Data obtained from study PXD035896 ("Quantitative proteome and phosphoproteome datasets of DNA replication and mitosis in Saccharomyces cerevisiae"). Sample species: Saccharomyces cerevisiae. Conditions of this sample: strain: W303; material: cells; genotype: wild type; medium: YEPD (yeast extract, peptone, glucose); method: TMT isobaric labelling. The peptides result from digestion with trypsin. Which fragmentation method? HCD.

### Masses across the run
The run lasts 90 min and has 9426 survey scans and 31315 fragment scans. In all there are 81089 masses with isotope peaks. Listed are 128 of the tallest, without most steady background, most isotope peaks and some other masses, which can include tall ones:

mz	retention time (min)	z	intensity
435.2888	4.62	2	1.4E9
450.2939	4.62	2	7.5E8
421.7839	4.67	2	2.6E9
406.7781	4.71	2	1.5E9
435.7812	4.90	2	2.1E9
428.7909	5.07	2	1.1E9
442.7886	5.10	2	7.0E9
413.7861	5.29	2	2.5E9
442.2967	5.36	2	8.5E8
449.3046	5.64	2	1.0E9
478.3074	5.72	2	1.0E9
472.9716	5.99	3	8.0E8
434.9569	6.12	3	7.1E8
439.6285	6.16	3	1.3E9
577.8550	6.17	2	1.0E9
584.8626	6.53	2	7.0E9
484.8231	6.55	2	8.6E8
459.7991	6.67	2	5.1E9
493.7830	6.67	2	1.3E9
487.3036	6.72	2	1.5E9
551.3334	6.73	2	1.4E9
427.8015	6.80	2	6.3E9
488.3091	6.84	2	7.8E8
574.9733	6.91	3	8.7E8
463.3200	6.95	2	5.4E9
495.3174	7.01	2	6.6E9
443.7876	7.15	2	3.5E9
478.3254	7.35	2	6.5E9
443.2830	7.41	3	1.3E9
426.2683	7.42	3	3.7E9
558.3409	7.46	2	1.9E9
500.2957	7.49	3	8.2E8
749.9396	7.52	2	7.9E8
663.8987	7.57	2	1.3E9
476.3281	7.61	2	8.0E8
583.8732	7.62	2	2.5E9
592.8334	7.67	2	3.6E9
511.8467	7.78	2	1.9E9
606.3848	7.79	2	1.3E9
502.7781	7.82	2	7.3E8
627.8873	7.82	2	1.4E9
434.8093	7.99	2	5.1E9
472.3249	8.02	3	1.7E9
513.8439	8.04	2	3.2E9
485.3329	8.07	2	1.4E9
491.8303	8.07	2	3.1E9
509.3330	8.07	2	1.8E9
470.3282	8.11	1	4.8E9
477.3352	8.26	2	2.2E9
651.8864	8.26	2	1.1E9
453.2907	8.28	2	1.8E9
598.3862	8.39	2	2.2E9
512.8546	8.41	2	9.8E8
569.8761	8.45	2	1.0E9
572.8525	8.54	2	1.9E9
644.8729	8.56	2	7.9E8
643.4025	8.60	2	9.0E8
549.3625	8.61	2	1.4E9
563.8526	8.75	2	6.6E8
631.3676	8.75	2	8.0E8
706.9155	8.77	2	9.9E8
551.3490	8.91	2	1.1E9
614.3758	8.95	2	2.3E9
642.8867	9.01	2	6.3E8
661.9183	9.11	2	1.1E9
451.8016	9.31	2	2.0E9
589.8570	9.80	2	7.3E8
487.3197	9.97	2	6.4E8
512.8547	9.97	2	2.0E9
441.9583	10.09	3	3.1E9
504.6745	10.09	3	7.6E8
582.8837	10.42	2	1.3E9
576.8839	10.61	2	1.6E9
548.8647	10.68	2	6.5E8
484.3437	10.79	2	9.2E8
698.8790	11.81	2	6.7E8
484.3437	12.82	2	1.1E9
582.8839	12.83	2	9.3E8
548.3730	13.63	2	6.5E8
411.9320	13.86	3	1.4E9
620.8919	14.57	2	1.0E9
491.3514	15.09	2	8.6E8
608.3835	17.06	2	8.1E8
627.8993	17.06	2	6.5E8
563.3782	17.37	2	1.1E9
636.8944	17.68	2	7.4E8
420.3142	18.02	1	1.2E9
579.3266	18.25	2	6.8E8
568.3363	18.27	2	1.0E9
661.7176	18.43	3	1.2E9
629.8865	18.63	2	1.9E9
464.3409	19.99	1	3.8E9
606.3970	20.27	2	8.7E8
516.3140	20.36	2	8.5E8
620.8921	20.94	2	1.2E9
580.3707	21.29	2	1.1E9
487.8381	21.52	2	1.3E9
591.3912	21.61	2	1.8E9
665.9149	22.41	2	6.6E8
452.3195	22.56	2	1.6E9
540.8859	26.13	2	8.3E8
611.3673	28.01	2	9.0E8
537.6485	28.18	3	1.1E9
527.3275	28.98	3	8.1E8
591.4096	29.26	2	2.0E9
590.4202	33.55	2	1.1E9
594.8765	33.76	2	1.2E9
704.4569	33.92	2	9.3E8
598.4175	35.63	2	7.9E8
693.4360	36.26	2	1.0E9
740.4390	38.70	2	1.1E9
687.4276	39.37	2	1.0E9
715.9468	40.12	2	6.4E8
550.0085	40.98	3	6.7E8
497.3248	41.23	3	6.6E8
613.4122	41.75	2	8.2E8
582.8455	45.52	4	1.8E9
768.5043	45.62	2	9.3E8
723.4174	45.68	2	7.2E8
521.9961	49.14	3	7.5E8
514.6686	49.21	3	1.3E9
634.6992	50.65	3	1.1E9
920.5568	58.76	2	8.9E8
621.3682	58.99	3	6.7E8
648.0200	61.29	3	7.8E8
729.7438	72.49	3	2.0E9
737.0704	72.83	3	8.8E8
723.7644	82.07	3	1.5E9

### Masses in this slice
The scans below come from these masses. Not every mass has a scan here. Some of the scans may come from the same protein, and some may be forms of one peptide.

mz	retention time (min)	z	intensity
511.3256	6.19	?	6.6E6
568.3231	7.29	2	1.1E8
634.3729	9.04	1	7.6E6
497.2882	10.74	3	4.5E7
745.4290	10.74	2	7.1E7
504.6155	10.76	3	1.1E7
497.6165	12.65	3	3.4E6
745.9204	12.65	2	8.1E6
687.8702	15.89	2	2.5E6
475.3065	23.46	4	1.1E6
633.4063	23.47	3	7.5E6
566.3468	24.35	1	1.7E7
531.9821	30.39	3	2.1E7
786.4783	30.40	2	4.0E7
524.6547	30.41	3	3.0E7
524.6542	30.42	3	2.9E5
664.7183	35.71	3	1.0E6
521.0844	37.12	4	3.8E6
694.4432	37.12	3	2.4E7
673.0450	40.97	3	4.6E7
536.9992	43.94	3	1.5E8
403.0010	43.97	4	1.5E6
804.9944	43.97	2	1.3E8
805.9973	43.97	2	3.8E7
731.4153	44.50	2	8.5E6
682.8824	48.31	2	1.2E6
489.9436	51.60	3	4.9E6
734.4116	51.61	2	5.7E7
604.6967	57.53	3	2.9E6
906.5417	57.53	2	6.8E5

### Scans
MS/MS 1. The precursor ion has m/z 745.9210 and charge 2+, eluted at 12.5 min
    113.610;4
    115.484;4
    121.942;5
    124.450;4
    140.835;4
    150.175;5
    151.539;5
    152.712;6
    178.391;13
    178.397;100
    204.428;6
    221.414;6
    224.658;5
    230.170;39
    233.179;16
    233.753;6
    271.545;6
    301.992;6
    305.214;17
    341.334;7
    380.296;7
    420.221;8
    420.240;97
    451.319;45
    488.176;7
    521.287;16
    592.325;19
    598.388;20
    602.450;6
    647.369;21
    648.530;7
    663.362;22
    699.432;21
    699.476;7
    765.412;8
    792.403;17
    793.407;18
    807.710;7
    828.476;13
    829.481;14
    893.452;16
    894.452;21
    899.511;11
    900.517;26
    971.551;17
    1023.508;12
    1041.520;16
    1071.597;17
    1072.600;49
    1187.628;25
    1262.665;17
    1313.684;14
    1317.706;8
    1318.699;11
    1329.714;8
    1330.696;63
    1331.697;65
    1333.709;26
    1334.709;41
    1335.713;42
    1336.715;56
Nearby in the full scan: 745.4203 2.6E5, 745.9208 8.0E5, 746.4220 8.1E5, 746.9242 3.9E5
Potential peptides: {"[TMTpro]-N[Deamidated]TAAETFK[TMTpro]": 0.99}
Source protein: Large ribosomal subunit protein eL8B (RPL8B, P29453) (or a close relative)
Fragment annotation: {"305.214": "whole tag", "420.240": "b1", "451.319": "y1", "521.287": "b2", "592.325": "b3", "598.388": "y2", "663.362": "b4", "699.432": "y3", "792.403": "b5", "828.476": "y4", "893.452": "b6", "899.511": "y5", "1071.597": "y7"}

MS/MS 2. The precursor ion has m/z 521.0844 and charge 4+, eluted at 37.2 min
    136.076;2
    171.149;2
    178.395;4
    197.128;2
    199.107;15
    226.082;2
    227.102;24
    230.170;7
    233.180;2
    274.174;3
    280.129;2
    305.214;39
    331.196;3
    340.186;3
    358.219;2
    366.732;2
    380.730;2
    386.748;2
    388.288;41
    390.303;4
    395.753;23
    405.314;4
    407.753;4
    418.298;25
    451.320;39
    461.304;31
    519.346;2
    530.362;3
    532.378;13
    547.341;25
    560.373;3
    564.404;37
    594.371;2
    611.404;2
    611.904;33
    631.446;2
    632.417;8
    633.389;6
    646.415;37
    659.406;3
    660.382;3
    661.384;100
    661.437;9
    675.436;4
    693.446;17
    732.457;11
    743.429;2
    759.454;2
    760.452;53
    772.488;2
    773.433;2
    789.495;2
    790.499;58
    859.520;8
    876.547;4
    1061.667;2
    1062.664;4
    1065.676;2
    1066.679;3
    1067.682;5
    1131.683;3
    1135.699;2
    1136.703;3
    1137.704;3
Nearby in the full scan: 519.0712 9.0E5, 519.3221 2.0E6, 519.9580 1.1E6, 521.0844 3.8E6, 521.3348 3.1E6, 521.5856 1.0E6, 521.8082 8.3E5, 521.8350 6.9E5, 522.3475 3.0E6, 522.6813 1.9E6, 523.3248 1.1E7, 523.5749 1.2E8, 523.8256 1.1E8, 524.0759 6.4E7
Potential peptides: {"[TMTpro]-LENVVK[TMTpro]PEIK[TMTpro]": 0.99}
Source protein: ATP synthase subunit 5, mitochondrial (ATP5, P09457)
Fragment annotation: {"199.107": "int(PE-28)", "227.102": "int(PE)", "305.214": "whole tag", "340.186": "int(PEI)", "386.748": "y4-18^2", "390.303": "a1", "395.753": "y4^2", "418.298": "b1", "451.320": "y1", "519.346": "a2", "530.362": "int(K[TMTpro]P)", "532.378": "int(VK[TMTpro])", "547.341": "b2", "564.404": "y2", "611.904": "y5^2", "631.446": "int(VVK[TMTpro])", "633.389": "a3", "646.415": "b6^2", "659.406": "int(K[TMTpro]PE)", "661.384": "b3", "661.437": "y6^2", "675.436": "y3-18", "693.446": "y3", "732.457": "a4", "743.429": "b4-17", "760.452": "b4", "772.488": "y4-18", "790.499": "y4", "859.520": "b5"}

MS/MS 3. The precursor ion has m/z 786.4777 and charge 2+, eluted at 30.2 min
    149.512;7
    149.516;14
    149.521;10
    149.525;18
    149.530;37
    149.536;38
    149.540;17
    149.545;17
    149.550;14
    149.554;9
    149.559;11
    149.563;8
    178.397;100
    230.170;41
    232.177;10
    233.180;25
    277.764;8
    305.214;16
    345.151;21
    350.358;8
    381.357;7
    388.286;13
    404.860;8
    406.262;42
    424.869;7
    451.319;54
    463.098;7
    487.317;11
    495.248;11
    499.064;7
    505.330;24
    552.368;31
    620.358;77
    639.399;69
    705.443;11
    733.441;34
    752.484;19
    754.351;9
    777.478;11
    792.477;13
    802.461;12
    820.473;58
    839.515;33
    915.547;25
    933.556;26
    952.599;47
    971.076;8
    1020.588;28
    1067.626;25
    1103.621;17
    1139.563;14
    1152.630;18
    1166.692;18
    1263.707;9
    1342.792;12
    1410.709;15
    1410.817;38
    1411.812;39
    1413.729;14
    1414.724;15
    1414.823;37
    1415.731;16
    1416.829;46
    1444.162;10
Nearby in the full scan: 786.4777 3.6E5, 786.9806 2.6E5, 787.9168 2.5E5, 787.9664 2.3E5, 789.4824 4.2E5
Potential peptides: {"[TMTpro]-TVDLSISTK[TMTpro]": 0.99}
Source protein: ATP synthase subunit 5, mitochondrial (ATP5, P09457)
Fragment annotation: {"305.214": "whole tag", "406.262": "b1", "451.319": "y1", "487.317": "b2-18", "505.330": "b2", "552.368": "y2", "620.358": "b3", "639.399": "y3", "705.443": "a4", "733.441": "b4", "752.484": "y4", "777.478": "parent-18^2", "792.477": "a5", "802.461": "b5-18", "820.473": "b5", "839.515": "y5", "915.547": "b6-18", "933.556": "b6", "952.599": "y6", "1020.588": "b7", "1067.626": "y7", "1103.621": "b8-18", "1166.692": "y8"}

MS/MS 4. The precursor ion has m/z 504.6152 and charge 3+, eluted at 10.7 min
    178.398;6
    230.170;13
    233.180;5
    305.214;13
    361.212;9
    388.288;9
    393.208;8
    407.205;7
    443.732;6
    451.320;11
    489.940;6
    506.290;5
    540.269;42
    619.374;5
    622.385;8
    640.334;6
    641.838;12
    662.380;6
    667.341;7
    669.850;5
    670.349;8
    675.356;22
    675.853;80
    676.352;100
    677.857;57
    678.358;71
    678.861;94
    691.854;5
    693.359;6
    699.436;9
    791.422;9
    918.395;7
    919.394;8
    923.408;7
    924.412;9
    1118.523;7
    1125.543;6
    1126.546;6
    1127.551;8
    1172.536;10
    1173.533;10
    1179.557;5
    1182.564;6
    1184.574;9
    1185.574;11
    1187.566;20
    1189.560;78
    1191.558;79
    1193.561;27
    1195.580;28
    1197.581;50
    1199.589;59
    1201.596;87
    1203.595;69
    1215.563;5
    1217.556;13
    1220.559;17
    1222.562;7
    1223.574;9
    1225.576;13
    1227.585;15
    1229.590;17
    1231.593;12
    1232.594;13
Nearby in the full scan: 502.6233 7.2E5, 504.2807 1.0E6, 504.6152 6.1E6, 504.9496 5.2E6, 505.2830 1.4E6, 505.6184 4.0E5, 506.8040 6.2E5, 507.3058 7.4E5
Potential peptides: no peptide assigned

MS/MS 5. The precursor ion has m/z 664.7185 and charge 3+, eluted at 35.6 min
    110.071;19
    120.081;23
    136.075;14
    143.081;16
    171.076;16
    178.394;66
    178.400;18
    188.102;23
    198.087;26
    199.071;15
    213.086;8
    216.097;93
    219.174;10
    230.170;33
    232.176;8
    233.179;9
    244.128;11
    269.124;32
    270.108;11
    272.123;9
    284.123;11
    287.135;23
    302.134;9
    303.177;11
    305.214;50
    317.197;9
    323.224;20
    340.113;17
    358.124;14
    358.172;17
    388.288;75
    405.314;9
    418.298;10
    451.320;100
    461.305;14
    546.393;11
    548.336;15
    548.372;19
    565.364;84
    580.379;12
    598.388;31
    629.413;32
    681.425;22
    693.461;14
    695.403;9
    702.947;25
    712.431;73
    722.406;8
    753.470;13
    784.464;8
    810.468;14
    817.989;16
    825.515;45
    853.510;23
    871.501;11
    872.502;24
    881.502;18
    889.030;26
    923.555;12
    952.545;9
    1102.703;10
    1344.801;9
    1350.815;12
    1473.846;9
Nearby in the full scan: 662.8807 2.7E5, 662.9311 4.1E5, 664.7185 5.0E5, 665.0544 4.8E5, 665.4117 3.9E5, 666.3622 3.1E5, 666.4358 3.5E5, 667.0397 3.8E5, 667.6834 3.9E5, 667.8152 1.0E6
Potential peptides: {"NTAAETFK[TMTpro]LFNK[TMTpro]": 0.99}
Source protein: Large ribosomal subunit protein eL8B (RPL8B, P29453) (or a close relative)
Fragment annotation: {"120.081": "F immonium", "143.081": "int(AA)", "188.102": "a2", "198.087": "b2-18", "199.071": "b2-17", "216.097": "b2", "244.128": "int(TAA)", "269.124": "b3-18", "270.108": "b3-17", "272.123": "int(AAE)", "284.123": "int(AET-18)", "287.135": "b3", "302.134": "int(AET)", "305.214": "whole tag", "358.172": "b4", "451.320": "y1", "546.393": "int(K[TMTpro]L)", "548.336": "y2-17", "565.364": "y2", "580.379": "int(FK[TMTpro])", "629.413": "y5^2", "681.425": "int(TFK[TMTpro])", "693.461": "int(FK[TMTpro]L)", "695.403": "y3-17", "702.947": "y6^2", "712.431": "y3", "753.470": "y7^2", "810.468": "int(ETFK[TMTpro])", "817.989": "y8^2", "825.515": "y4", "853.510": "y9^2", "889.030": "y10^2"}

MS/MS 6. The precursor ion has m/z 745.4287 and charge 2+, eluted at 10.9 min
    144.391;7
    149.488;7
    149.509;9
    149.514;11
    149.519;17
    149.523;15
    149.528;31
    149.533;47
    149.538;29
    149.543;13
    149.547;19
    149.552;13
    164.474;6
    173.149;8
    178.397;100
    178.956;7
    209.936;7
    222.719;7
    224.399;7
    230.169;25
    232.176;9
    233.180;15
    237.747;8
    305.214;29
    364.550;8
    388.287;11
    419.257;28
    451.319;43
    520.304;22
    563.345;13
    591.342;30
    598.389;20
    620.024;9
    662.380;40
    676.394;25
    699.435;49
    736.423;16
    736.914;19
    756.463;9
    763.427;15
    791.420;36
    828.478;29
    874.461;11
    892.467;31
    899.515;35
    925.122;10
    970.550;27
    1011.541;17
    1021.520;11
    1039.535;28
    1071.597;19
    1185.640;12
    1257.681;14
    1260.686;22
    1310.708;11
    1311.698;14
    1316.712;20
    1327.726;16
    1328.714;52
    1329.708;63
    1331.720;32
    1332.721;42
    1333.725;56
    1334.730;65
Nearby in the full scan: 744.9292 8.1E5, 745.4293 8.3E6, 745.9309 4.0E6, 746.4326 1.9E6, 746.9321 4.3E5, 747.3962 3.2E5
Relative to scan 1, this peptide measures about 0.98 Da lighter. Recurring here: scan 1's y1, y2, y3, y4, y5 and y7. Moved by the same mass: that scan's b1 to 419.257, b2 to 520.304, b3 to 591.342, b4 to 662.380, b5 to 791.420.
Potential peptides: {"[TMTpro]-NTAAETFK[TMTpro]": 0.99}
Source protein: Large ribosomal subunit protein eL8B (RPL8B, P29453) (or a close relative)
Fragment annotation: {"305.214": "whole tag", "419.257": "b1", "451.319": "y1", "520.304": "b2", "563.345": "a3", "591.342": "b3", "598.389": "y2", "662.380": "b4", "699.435": "y3", "736.423": "parent-18^2", "736.914": "parent-17^2", "763.427": "a5", "791.420": "b5", "828.478": "y4", "874.461": "b6-18", "892.467": "b6", "899.515": "y5", "970.550": "y6", "1011.541": "a7", "1021.520": "b7-18", "1039.535": "b7", "1071.597": "y7"}

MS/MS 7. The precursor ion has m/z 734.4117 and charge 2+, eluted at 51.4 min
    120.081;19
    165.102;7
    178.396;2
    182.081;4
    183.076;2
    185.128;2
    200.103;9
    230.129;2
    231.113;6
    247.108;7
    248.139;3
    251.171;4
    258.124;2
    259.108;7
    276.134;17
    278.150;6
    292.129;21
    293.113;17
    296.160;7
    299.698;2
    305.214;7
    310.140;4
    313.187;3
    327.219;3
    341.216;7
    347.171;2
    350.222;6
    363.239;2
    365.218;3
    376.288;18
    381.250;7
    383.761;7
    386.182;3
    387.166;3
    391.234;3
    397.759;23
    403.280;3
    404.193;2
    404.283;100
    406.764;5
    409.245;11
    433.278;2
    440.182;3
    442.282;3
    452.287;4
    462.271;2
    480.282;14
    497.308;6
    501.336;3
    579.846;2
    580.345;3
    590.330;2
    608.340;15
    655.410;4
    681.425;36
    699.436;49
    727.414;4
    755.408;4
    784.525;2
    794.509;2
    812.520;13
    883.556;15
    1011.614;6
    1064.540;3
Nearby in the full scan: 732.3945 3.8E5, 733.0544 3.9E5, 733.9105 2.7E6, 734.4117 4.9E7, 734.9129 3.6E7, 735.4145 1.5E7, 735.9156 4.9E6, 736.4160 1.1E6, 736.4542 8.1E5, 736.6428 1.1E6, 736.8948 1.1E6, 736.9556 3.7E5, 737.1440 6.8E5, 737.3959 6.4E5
Potential peptides: {"[TMTpro]-VPPTIAQFQY": 0.99}
Source protein: Large ribosomal subunit protein eL8B (RPL8B, P29453) (or a close relative)
Fragment annotation: {"120.081": "F immonium", "182.081": "y1", "185.128": "int(IA)", "200.103": "int(AQ)", "248.139": "int(QF-28)", "276.134": "int(QF)", "278.150": "int(PPT-18)", "292.129": "y2-18", "293.113": "y2-17", "296.160": "int(PPT)", "305.214": "whole tag", "310.140": "y2", "313.187": "int(IAQ)", "347.171": "int(AQF)", "376.288": "a1", "404.193": "int(QFQ)", "404.283": "b1", "409.245": "int(PPTI)", "440.182": "y3-17", "480.282": "int(PPTIA)", "501.336": "b2", "608.340": "int(PPTIAQ)", "681.425": "b4-18", "699.436": "b4", "784.525": "a5", "794.509": "b5-18", "812.520": "b5", "883.556": "b6", "1011.614": "b7", "1064.540": "y9"}

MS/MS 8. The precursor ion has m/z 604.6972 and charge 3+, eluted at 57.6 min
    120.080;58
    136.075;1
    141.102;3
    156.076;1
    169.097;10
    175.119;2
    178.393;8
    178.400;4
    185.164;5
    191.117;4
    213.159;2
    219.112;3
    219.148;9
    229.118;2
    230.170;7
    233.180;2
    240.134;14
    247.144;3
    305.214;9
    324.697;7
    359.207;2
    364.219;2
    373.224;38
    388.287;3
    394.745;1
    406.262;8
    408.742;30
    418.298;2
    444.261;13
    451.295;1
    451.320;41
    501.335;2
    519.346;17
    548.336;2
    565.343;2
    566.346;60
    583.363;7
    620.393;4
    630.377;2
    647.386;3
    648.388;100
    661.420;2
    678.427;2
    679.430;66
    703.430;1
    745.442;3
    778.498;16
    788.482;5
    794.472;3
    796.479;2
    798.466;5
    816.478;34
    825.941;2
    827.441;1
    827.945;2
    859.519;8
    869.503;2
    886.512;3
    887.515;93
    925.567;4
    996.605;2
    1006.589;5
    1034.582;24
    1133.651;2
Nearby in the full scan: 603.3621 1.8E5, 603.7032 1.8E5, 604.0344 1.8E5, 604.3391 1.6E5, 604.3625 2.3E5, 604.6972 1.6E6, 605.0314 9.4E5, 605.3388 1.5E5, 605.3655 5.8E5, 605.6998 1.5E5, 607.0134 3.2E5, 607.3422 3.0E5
Potential peptides: {"[TMTpro]-TIEPAAFVLDK[TMTpro]": 0.99}
Source protein: Translation initiation factor eIF2B subunit epsilon (GCD6, P32501)
Fragment annotation: {"120.080": "F immonium", "141.102": "int(PA-28)", "169.097": "int(PA)", "185.164": "int(VL-28)", "191.117": "int(AF-28)", "213.159": "int(VL)", "219.112": "int(AF)", "219.148": "int(FV-28)", "229.118": "int(LD)", "240.134": "int(PAA)", "247.144": "int(FV)", "305.214": "whole tag", "406.262": "b1", "451.320": "y1", "501.335": "b2-18", "519.346": "b2", "548.336": "y2-18", "566.346": "y2", "620.393": "a3", "630.377": "b3-18", "648.388": "b3", "661.420": "y3-18", "679.430": "y3", "745.442": "b4", "778.498": "y4", "788.482": "a5", "798.466": "b5-18", "816.478": "b5", "859.519": "a6", "869.503": "b6-18", "887.515": "b6", "925.567": "y5", "996.605": "y6", "1006.589": "a7", "1034.582": "b7", "1133.651": "b8"}

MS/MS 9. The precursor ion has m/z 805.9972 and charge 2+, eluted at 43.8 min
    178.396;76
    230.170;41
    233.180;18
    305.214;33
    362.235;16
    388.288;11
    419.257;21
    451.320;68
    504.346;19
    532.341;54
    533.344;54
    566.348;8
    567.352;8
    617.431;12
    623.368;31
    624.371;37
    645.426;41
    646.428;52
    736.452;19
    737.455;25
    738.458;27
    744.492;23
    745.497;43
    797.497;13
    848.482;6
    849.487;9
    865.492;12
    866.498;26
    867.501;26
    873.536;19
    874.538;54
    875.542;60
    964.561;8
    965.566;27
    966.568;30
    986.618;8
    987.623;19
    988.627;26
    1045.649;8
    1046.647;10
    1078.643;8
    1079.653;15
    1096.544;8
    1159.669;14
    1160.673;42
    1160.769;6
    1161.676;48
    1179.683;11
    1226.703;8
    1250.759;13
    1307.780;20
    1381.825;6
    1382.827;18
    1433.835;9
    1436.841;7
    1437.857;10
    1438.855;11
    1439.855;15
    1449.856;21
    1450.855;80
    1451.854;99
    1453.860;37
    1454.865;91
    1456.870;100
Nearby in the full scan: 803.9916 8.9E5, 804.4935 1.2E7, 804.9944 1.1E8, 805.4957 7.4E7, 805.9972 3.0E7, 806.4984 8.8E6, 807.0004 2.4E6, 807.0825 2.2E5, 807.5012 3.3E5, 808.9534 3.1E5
Potential peptides: {"[TMTpro]-GGLIVELGDK[TMTpro] with an M+2 precursor": 0.99}
Source protein: ATP synthase subunit 5, mitochondrial (ATP5, P09457)
Fragment annotation: {"305.214": "whole tag", "362.235": "b1", "419.257": "b2", "451.320": "y1", "504.346": "a3", "532.341": "b3", "533.344": "b3+i", "566.348": "y2", "567.352": "y2+i", "617.431": "a4", "623.368": "y3", "624.371": "y3+i", "645.426": "b4", "646.428": "b4+i", "736.452": "y4", "737.455": "y4+i", "738.458": "y4+2i", "744.492": "b5", "745.497": "b5+i", "865.492": "y5", "866.498": "y5+i", "867.501": "y5+2i", "873.536": "b6", "874.538": "b6+i", "875.542": "b6+2i", "964.561": "y6", "965.566": "y6+i", "966.568": "y6+2i", "986.618": "b7", "987.623": "b7+i", "988.627": "b7+2i"}

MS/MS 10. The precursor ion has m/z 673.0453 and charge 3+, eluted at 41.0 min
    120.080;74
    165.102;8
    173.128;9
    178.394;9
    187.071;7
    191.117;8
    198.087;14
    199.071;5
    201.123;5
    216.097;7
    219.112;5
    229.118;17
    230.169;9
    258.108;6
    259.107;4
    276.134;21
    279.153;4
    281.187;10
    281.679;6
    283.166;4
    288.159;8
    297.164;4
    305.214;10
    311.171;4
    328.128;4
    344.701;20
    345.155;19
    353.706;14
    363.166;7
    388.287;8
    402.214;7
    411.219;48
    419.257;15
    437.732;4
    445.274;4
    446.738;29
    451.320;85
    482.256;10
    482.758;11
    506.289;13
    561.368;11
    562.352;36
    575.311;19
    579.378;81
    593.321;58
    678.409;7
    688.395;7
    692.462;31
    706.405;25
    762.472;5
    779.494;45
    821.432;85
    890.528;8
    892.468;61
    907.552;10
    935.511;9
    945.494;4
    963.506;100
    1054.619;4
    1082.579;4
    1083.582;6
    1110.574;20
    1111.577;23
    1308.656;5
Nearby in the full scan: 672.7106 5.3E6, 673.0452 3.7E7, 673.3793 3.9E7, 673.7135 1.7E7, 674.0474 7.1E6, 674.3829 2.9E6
Potential peptides: {"[TMTpro]-NSSIDAAFQSLQK[TMTpro]": 0.99}
Source protein: ATP synthase subunit 5, mitochondrial (ATP5, P09457)
Fragment annotation: {"120.080": "F immonium", "173.128": "int(SI-28)", "187.071": "int(DA)", "191.117": "int(AF-28)", "198.087": "int(QS-18)", "201.123": "int(SI)", "216.097": "int(QS)", "219.112": "int(AF)", "229.118": "int(ID)", "258.108": "int(DAA)", "276.134": "int(FQ)", "281.679": "y2-17^2", "305.214": "whole tag", "345.155": "int(FQS-18)", "363.166": "int(FQS)", "419.257": "b1", "445.274": "y5-18^2", "451.320": "y1", "506.289": "b2", "561.368": "y2-18", "562.352": "y2-17", "575.311": "b3-18", "579.378": "y2", "593.321": "b3", "678.409": "a4", "688.395": "b4-18", "692.462": "y3", "706.405": "b4", "762.472": "y4-17", "779.494": "y4", "821.432": "b5", "890.528": "y5-17", "892.468": "b6", "907.552": "y5", "935.511": "a7", "945.494": "b7-18", "963.506": "b7", "1054.619": "y6", "1082.579": "a8", "1110.574": "b8", "1111.577": "b8+i"}

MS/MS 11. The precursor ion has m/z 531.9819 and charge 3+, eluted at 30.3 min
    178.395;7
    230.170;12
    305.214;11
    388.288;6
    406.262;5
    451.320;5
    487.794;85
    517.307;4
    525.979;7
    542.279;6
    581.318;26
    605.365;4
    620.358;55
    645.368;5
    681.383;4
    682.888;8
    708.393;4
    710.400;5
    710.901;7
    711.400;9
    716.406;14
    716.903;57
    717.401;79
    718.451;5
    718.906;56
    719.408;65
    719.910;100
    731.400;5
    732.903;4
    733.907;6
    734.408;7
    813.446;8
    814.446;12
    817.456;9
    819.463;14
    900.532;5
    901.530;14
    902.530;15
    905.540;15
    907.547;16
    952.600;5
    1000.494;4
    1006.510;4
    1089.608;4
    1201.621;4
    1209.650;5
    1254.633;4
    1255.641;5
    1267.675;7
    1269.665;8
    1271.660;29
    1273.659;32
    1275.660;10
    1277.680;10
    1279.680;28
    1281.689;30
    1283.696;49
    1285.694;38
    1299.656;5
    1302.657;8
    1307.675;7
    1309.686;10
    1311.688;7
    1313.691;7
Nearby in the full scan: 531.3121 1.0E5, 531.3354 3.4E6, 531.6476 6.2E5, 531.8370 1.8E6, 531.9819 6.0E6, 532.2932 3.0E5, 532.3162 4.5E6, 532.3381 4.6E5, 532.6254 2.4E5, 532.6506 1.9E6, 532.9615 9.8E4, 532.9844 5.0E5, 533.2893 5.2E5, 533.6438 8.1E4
Potential peptides: no reliable match

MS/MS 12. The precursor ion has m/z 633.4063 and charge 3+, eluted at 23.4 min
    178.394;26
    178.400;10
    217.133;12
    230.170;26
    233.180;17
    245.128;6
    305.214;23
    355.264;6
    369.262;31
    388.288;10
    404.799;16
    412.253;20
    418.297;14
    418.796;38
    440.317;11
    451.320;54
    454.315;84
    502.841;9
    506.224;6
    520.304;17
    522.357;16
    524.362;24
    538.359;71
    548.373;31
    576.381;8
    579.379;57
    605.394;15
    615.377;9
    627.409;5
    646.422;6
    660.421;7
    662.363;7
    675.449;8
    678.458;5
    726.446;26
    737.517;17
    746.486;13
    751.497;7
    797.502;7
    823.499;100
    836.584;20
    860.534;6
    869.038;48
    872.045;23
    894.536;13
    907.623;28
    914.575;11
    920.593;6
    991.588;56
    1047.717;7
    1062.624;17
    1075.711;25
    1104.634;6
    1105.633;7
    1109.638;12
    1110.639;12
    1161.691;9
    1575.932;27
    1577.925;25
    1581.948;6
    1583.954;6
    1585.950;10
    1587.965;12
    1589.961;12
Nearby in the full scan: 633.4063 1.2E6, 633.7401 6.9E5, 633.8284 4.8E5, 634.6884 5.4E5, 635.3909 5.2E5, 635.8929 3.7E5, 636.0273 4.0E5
Potential peptides: {"[TMTpro]-K[TMTpro]VAPAPFGAK[TMTpro]": 0.99}
Source protein: Large ribosomal subunit protein eL8B (RPL8B, P29453) (or a close relative)
Fragment annotation: {"217.133": "int(PF-28)", "245.128": "int(PF)", "305.214": "whole tag", "369.262": "b1^2", "412.253": "y5^2", "418.796": "b2^2", "451.320": "y1", "454.315": "b3^2", "502.841": "b4^2", "522.357": "y2", "538.359": "b5^2", "579.379": "y3", "627.409": "parent-18^3", "660.421": "b7^2", "726.446": "y4", "737.517": "b1", "823.499": "y5", "836.584": "b2", "894.536": "y6", "907.623": "b3", "991.588": "y7", "1047.717": "a5", "1062.624": "y8", "1075.711": "b5", "1161.691": "y9"}

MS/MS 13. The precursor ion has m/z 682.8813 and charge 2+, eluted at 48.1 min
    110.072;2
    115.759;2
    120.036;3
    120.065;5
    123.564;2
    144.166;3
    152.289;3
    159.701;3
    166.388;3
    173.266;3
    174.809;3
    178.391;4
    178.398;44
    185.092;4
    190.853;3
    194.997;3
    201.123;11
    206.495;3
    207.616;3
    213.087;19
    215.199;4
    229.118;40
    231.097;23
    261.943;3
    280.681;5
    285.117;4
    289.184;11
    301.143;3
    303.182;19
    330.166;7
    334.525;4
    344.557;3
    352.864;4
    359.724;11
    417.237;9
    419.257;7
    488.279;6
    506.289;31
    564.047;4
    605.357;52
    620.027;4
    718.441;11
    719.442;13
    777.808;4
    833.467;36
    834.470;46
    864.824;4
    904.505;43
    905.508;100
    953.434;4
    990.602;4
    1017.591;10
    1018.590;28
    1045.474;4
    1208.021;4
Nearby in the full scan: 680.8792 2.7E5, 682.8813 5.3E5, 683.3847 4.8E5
Potential peptides: {"[TMTpro]-NSVIDAIVET": 0.99}
Source protein: ATP synthase subunit 5, mitochondrial (ATP5, P09457)
Fragment annotation: {"120.065": "y1", "231.097": "y2-18", "330.166": "y3-18", "419.257": "b1", "488.279": "b2-18", "506.289": "b2", "605.357": "b3", "718.441": "b4", "833.467": "b5", "904.505": "b6", "1017.591": "b7"}

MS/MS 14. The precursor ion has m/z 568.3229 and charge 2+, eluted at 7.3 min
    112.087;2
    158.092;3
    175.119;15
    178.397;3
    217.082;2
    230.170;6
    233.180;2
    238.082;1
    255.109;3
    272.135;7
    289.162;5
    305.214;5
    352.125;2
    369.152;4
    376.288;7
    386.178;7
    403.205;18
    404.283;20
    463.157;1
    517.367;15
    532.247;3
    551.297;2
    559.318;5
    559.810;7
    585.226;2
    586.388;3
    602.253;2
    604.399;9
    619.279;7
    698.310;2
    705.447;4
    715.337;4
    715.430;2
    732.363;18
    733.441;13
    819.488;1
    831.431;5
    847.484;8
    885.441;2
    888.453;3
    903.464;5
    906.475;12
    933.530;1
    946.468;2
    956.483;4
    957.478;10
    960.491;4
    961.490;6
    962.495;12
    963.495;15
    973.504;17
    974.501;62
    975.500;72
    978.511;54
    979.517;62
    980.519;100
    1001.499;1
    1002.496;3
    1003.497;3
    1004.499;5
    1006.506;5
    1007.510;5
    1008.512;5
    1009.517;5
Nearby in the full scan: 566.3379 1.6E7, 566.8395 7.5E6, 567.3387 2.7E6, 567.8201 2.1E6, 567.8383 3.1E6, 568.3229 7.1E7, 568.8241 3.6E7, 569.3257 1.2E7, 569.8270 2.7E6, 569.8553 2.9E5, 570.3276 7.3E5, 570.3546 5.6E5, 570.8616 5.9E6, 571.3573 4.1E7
Potential peptides: {"[TMTpro]-VLSENNR": 0.99}
Source protein: ATP synthase subunit 5, mitochondrial (ATP5, P09457)
Fragment annotation: {"112.087": "R-17 immonium", "158.092": "y1-17", "175.119": "y1", "272.135": "y2-17", "289.162": "y2", "305.214": "whole tag", "376.288": "a1", "386.178": "y3-17", "403.205": "y3", "404.283": "b1", "517.367": "b2", "532.247": "y4", "559.318": "parent-18^2", "559.810": "parent-17^2", "586.388": "b3-18", "602.253": "y5-17", "604.399": "b3", "619.279": "y5", "705.447": "a4", "715.337": "y6-17", "715.430": "b4-18", "732.363": "y6", "733.441": "b4", "819.488": "a5", "847.484": "b5"}

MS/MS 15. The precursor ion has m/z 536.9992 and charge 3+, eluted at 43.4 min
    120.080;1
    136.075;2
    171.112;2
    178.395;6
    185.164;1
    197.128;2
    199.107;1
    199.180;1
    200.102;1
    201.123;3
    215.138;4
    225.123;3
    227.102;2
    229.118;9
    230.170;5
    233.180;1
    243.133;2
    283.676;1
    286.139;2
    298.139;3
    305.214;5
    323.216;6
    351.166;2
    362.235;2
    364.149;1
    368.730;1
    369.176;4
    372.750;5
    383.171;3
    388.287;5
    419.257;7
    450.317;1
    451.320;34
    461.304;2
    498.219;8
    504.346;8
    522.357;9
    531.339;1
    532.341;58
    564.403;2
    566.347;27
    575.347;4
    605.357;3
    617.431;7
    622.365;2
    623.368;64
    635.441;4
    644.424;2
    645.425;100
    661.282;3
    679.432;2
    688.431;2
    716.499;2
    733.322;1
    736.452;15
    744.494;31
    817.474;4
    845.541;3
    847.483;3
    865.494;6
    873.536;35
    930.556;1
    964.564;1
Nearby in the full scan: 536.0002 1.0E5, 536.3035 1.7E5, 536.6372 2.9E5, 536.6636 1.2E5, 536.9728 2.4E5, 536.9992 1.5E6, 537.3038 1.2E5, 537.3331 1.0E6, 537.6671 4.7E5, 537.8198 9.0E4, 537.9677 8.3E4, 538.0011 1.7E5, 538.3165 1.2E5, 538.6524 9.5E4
Potential peptides: {"[TMTpro]-GGLIVELGDK[TMTpro]": 0.99}
Source protein: ATP synthase subunit 5, mitochondrial (ATP5, P09457)
Fragment annotation: {"171.112": "int(GL)", "201.123": "int(VE-28)", "215.138": "int(EL-28)", "225.123": "int(EL-18)", "229.118": "int(VE)", "243.133": "int(EL)", "283.676": "y2^2", "286.139": "int(LGD)", "305.214": "whole tag", "362.235": "b1", "368.730": "y4^2", "419.257": "b2", "451.320": "y1", "504.346": "a3", "532.341": "b3", "566.347": "y2", "605.357": "y3-18", "617.431": "a4", "623.368": "y3", "645.425": "b4", "716.499": "a5", "736.452": "y4", "744.494": "b5", "845.541": "a6", "847.483": "y5-18", "865.494": "y5", "873.536": "b6", "964.564": "y6"}

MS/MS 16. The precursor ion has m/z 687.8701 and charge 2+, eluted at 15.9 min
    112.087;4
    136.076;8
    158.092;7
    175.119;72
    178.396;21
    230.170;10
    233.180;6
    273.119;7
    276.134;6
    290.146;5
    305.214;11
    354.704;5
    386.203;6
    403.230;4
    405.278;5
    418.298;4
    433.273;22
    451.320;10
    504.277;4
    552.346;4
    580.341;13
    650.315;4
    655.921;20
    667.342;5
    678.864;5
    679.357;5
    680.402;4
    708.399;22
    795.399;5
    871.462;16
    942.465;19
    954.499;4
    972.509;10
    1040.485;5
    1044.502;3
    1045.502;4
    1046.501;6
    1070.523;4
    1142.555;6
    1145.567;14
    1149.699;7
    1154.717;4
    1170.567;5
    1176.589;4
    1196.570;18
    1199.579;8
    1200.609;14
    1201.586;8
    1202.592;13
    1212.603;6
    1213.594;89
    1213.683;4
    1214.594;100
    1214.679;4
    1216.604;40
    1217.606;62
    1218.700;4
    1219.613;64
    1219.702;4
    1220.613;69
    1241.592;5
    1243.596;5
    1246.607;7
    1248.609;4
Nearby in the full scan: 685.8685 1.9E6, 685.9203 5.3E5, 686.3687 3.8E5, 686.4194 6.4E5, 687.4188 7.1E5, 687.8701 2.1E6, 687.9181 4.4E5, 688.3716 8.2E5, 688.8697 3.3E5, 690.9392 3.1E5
Potential peptides: {"[TMTpro]-QFQYTLDR": 0.99}
Source protein: Large ribosomal subunit protein eL8B (RPL8B, P29453) (or a close relative)
Fragment annotation: {"112.087": "R-17 immonium", "136.076": "Y immonium", "158.092": "y1-17", "175.119": "y1", "273.119": "y2-17", "290.146": "y2", "305.214": "whole tag", "386.203": "y3-17", "403.230": "y3", "405.278": "a1", "433.273": "b1", "504.277": "y4", "552.346": "a2", "580.341": "b2", "650.315": "y5-17", "667.342": "y5", "678.864": "parent-18^2", "679.357": "parent-17^2", "680.402": "a3", "708.399": "b3", "795.399": "y6", "871.462": "b4", "942.465": "y7", "954.499": "b5-18", "972.509": "b5"}

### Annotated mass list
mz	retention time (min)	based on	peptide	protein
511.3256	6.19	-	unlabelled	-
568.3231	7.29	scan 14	[TMTpro]-VLSENNR	ATP5
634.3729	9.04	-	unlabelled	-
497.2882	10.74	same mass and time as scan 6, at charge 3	[TMTpro]-NTAAETFK[TMTpro]	RPL8B (or a close relative)
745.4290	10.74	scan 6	[TMTpro]-NTAAETFK[TMTpro]	RPL8B (or a close relative)
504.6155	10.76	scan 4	unlabelled	-
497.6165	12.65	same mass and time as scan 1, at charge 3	[TMTpro]-N[Deamidated]TAAETFK[TMTpro]	RPL8B (or a close relative)
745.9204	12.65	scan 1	[TMTpro]-N[Deamidated]TAAETFK[TMTpro]	RPL8B (or a close relative)
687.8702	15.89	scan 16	[TMTpro]-QFQYTLDR	RPL8B (or a close relative)
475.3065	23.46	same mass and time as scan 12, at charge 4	[TMTpro]-K[TMTpro]VAPAPFGAK[TMTpro]	RPL8B (or a close relative)
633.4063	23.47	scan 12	[TMTpro]-K[TMTpro]VAPAPFGAK[TMTpro]	RPL8B (or a close relative)
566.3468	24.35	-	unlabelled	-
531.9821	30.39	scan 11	unlabelled	-
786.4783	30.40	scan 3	[TMTpro]-TVDLSISTK[TMTpro]	ATP5
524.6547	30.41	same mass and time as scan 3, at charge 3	[TMTpro]-TVDLSISTK[TMTpro]	ATP5
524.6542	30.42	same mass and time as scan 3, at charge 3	[TMTpro]-TVDLSISTK[TMTpro]	ATP5
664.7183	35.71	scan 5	NTAAETFK[TMTpro]LFNK[TMTpro]	RPL8B (or a close relative)
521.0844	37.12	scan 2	[TMTpro]-LENVVK[TMTpro]PEIK[TMTpro]	ATP5
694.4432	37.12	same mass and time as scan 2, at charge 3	[TMTpro]-LENVVK[TMTpro]PEIK[TMTpro]	ATP5
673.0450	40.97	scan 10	[TMTpro]-NSSIDAAFQSLQK[TMTpro]	ATP5
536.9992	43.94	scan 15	[TMTpro]-GGLIVELGDK[TMTpro]	ATP5
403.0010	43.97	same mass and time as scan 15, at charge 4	[TMTpro]-GGLIVELGDK[TMTpro]	ATP5
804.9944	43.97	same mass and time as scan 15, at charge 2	[TMTpro]-GGLIVELGDK[TMTpro]	ATP5
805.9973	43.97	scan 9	[TMTpro]-GGLIVELGDK[TMTpro] with an M+2 precursor	ATP5
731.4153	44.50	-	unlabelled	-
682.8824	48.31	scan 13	[TMTpro]-NSVIDAIVET	ATP5
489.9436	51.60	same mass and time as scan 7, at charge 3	[TMTpro]-VPPTIAQFQY	RPL8B (or a close relative)
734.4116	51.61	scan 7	[TMTpro]-VPPTIAQFQY	RPL8B (or a close relative)
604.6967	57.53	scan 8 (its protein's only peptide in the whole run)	[TMTpro]-TIEPAAFVLDK[TMTpro]	GCD6 (rests on one peptide)
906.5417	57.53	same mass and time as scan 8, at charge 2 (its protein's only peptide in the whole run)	[TMTpro]-TIEPAAFVLDK[TMTpro]	GCD6 (rests on one peptide)

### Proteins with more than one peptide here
- Scans 1, 5, 6, 7, 12 and 16: 5 peptides of Large ribosomal subunit protein eL8B (RPL8B, P29453). These scans cover residues 6-15 and 71-96 of its 256 residues. Each could also come from a close relative.
- Scans 2, 3, 9, 10, 13, 14 and 15: 6 peptides of ATP synthase subunit 5, mitochondrial (ATP5, P09457). These scans cover residues 47-59, 85-94, 108-114 and 172-200 of its 212 residues.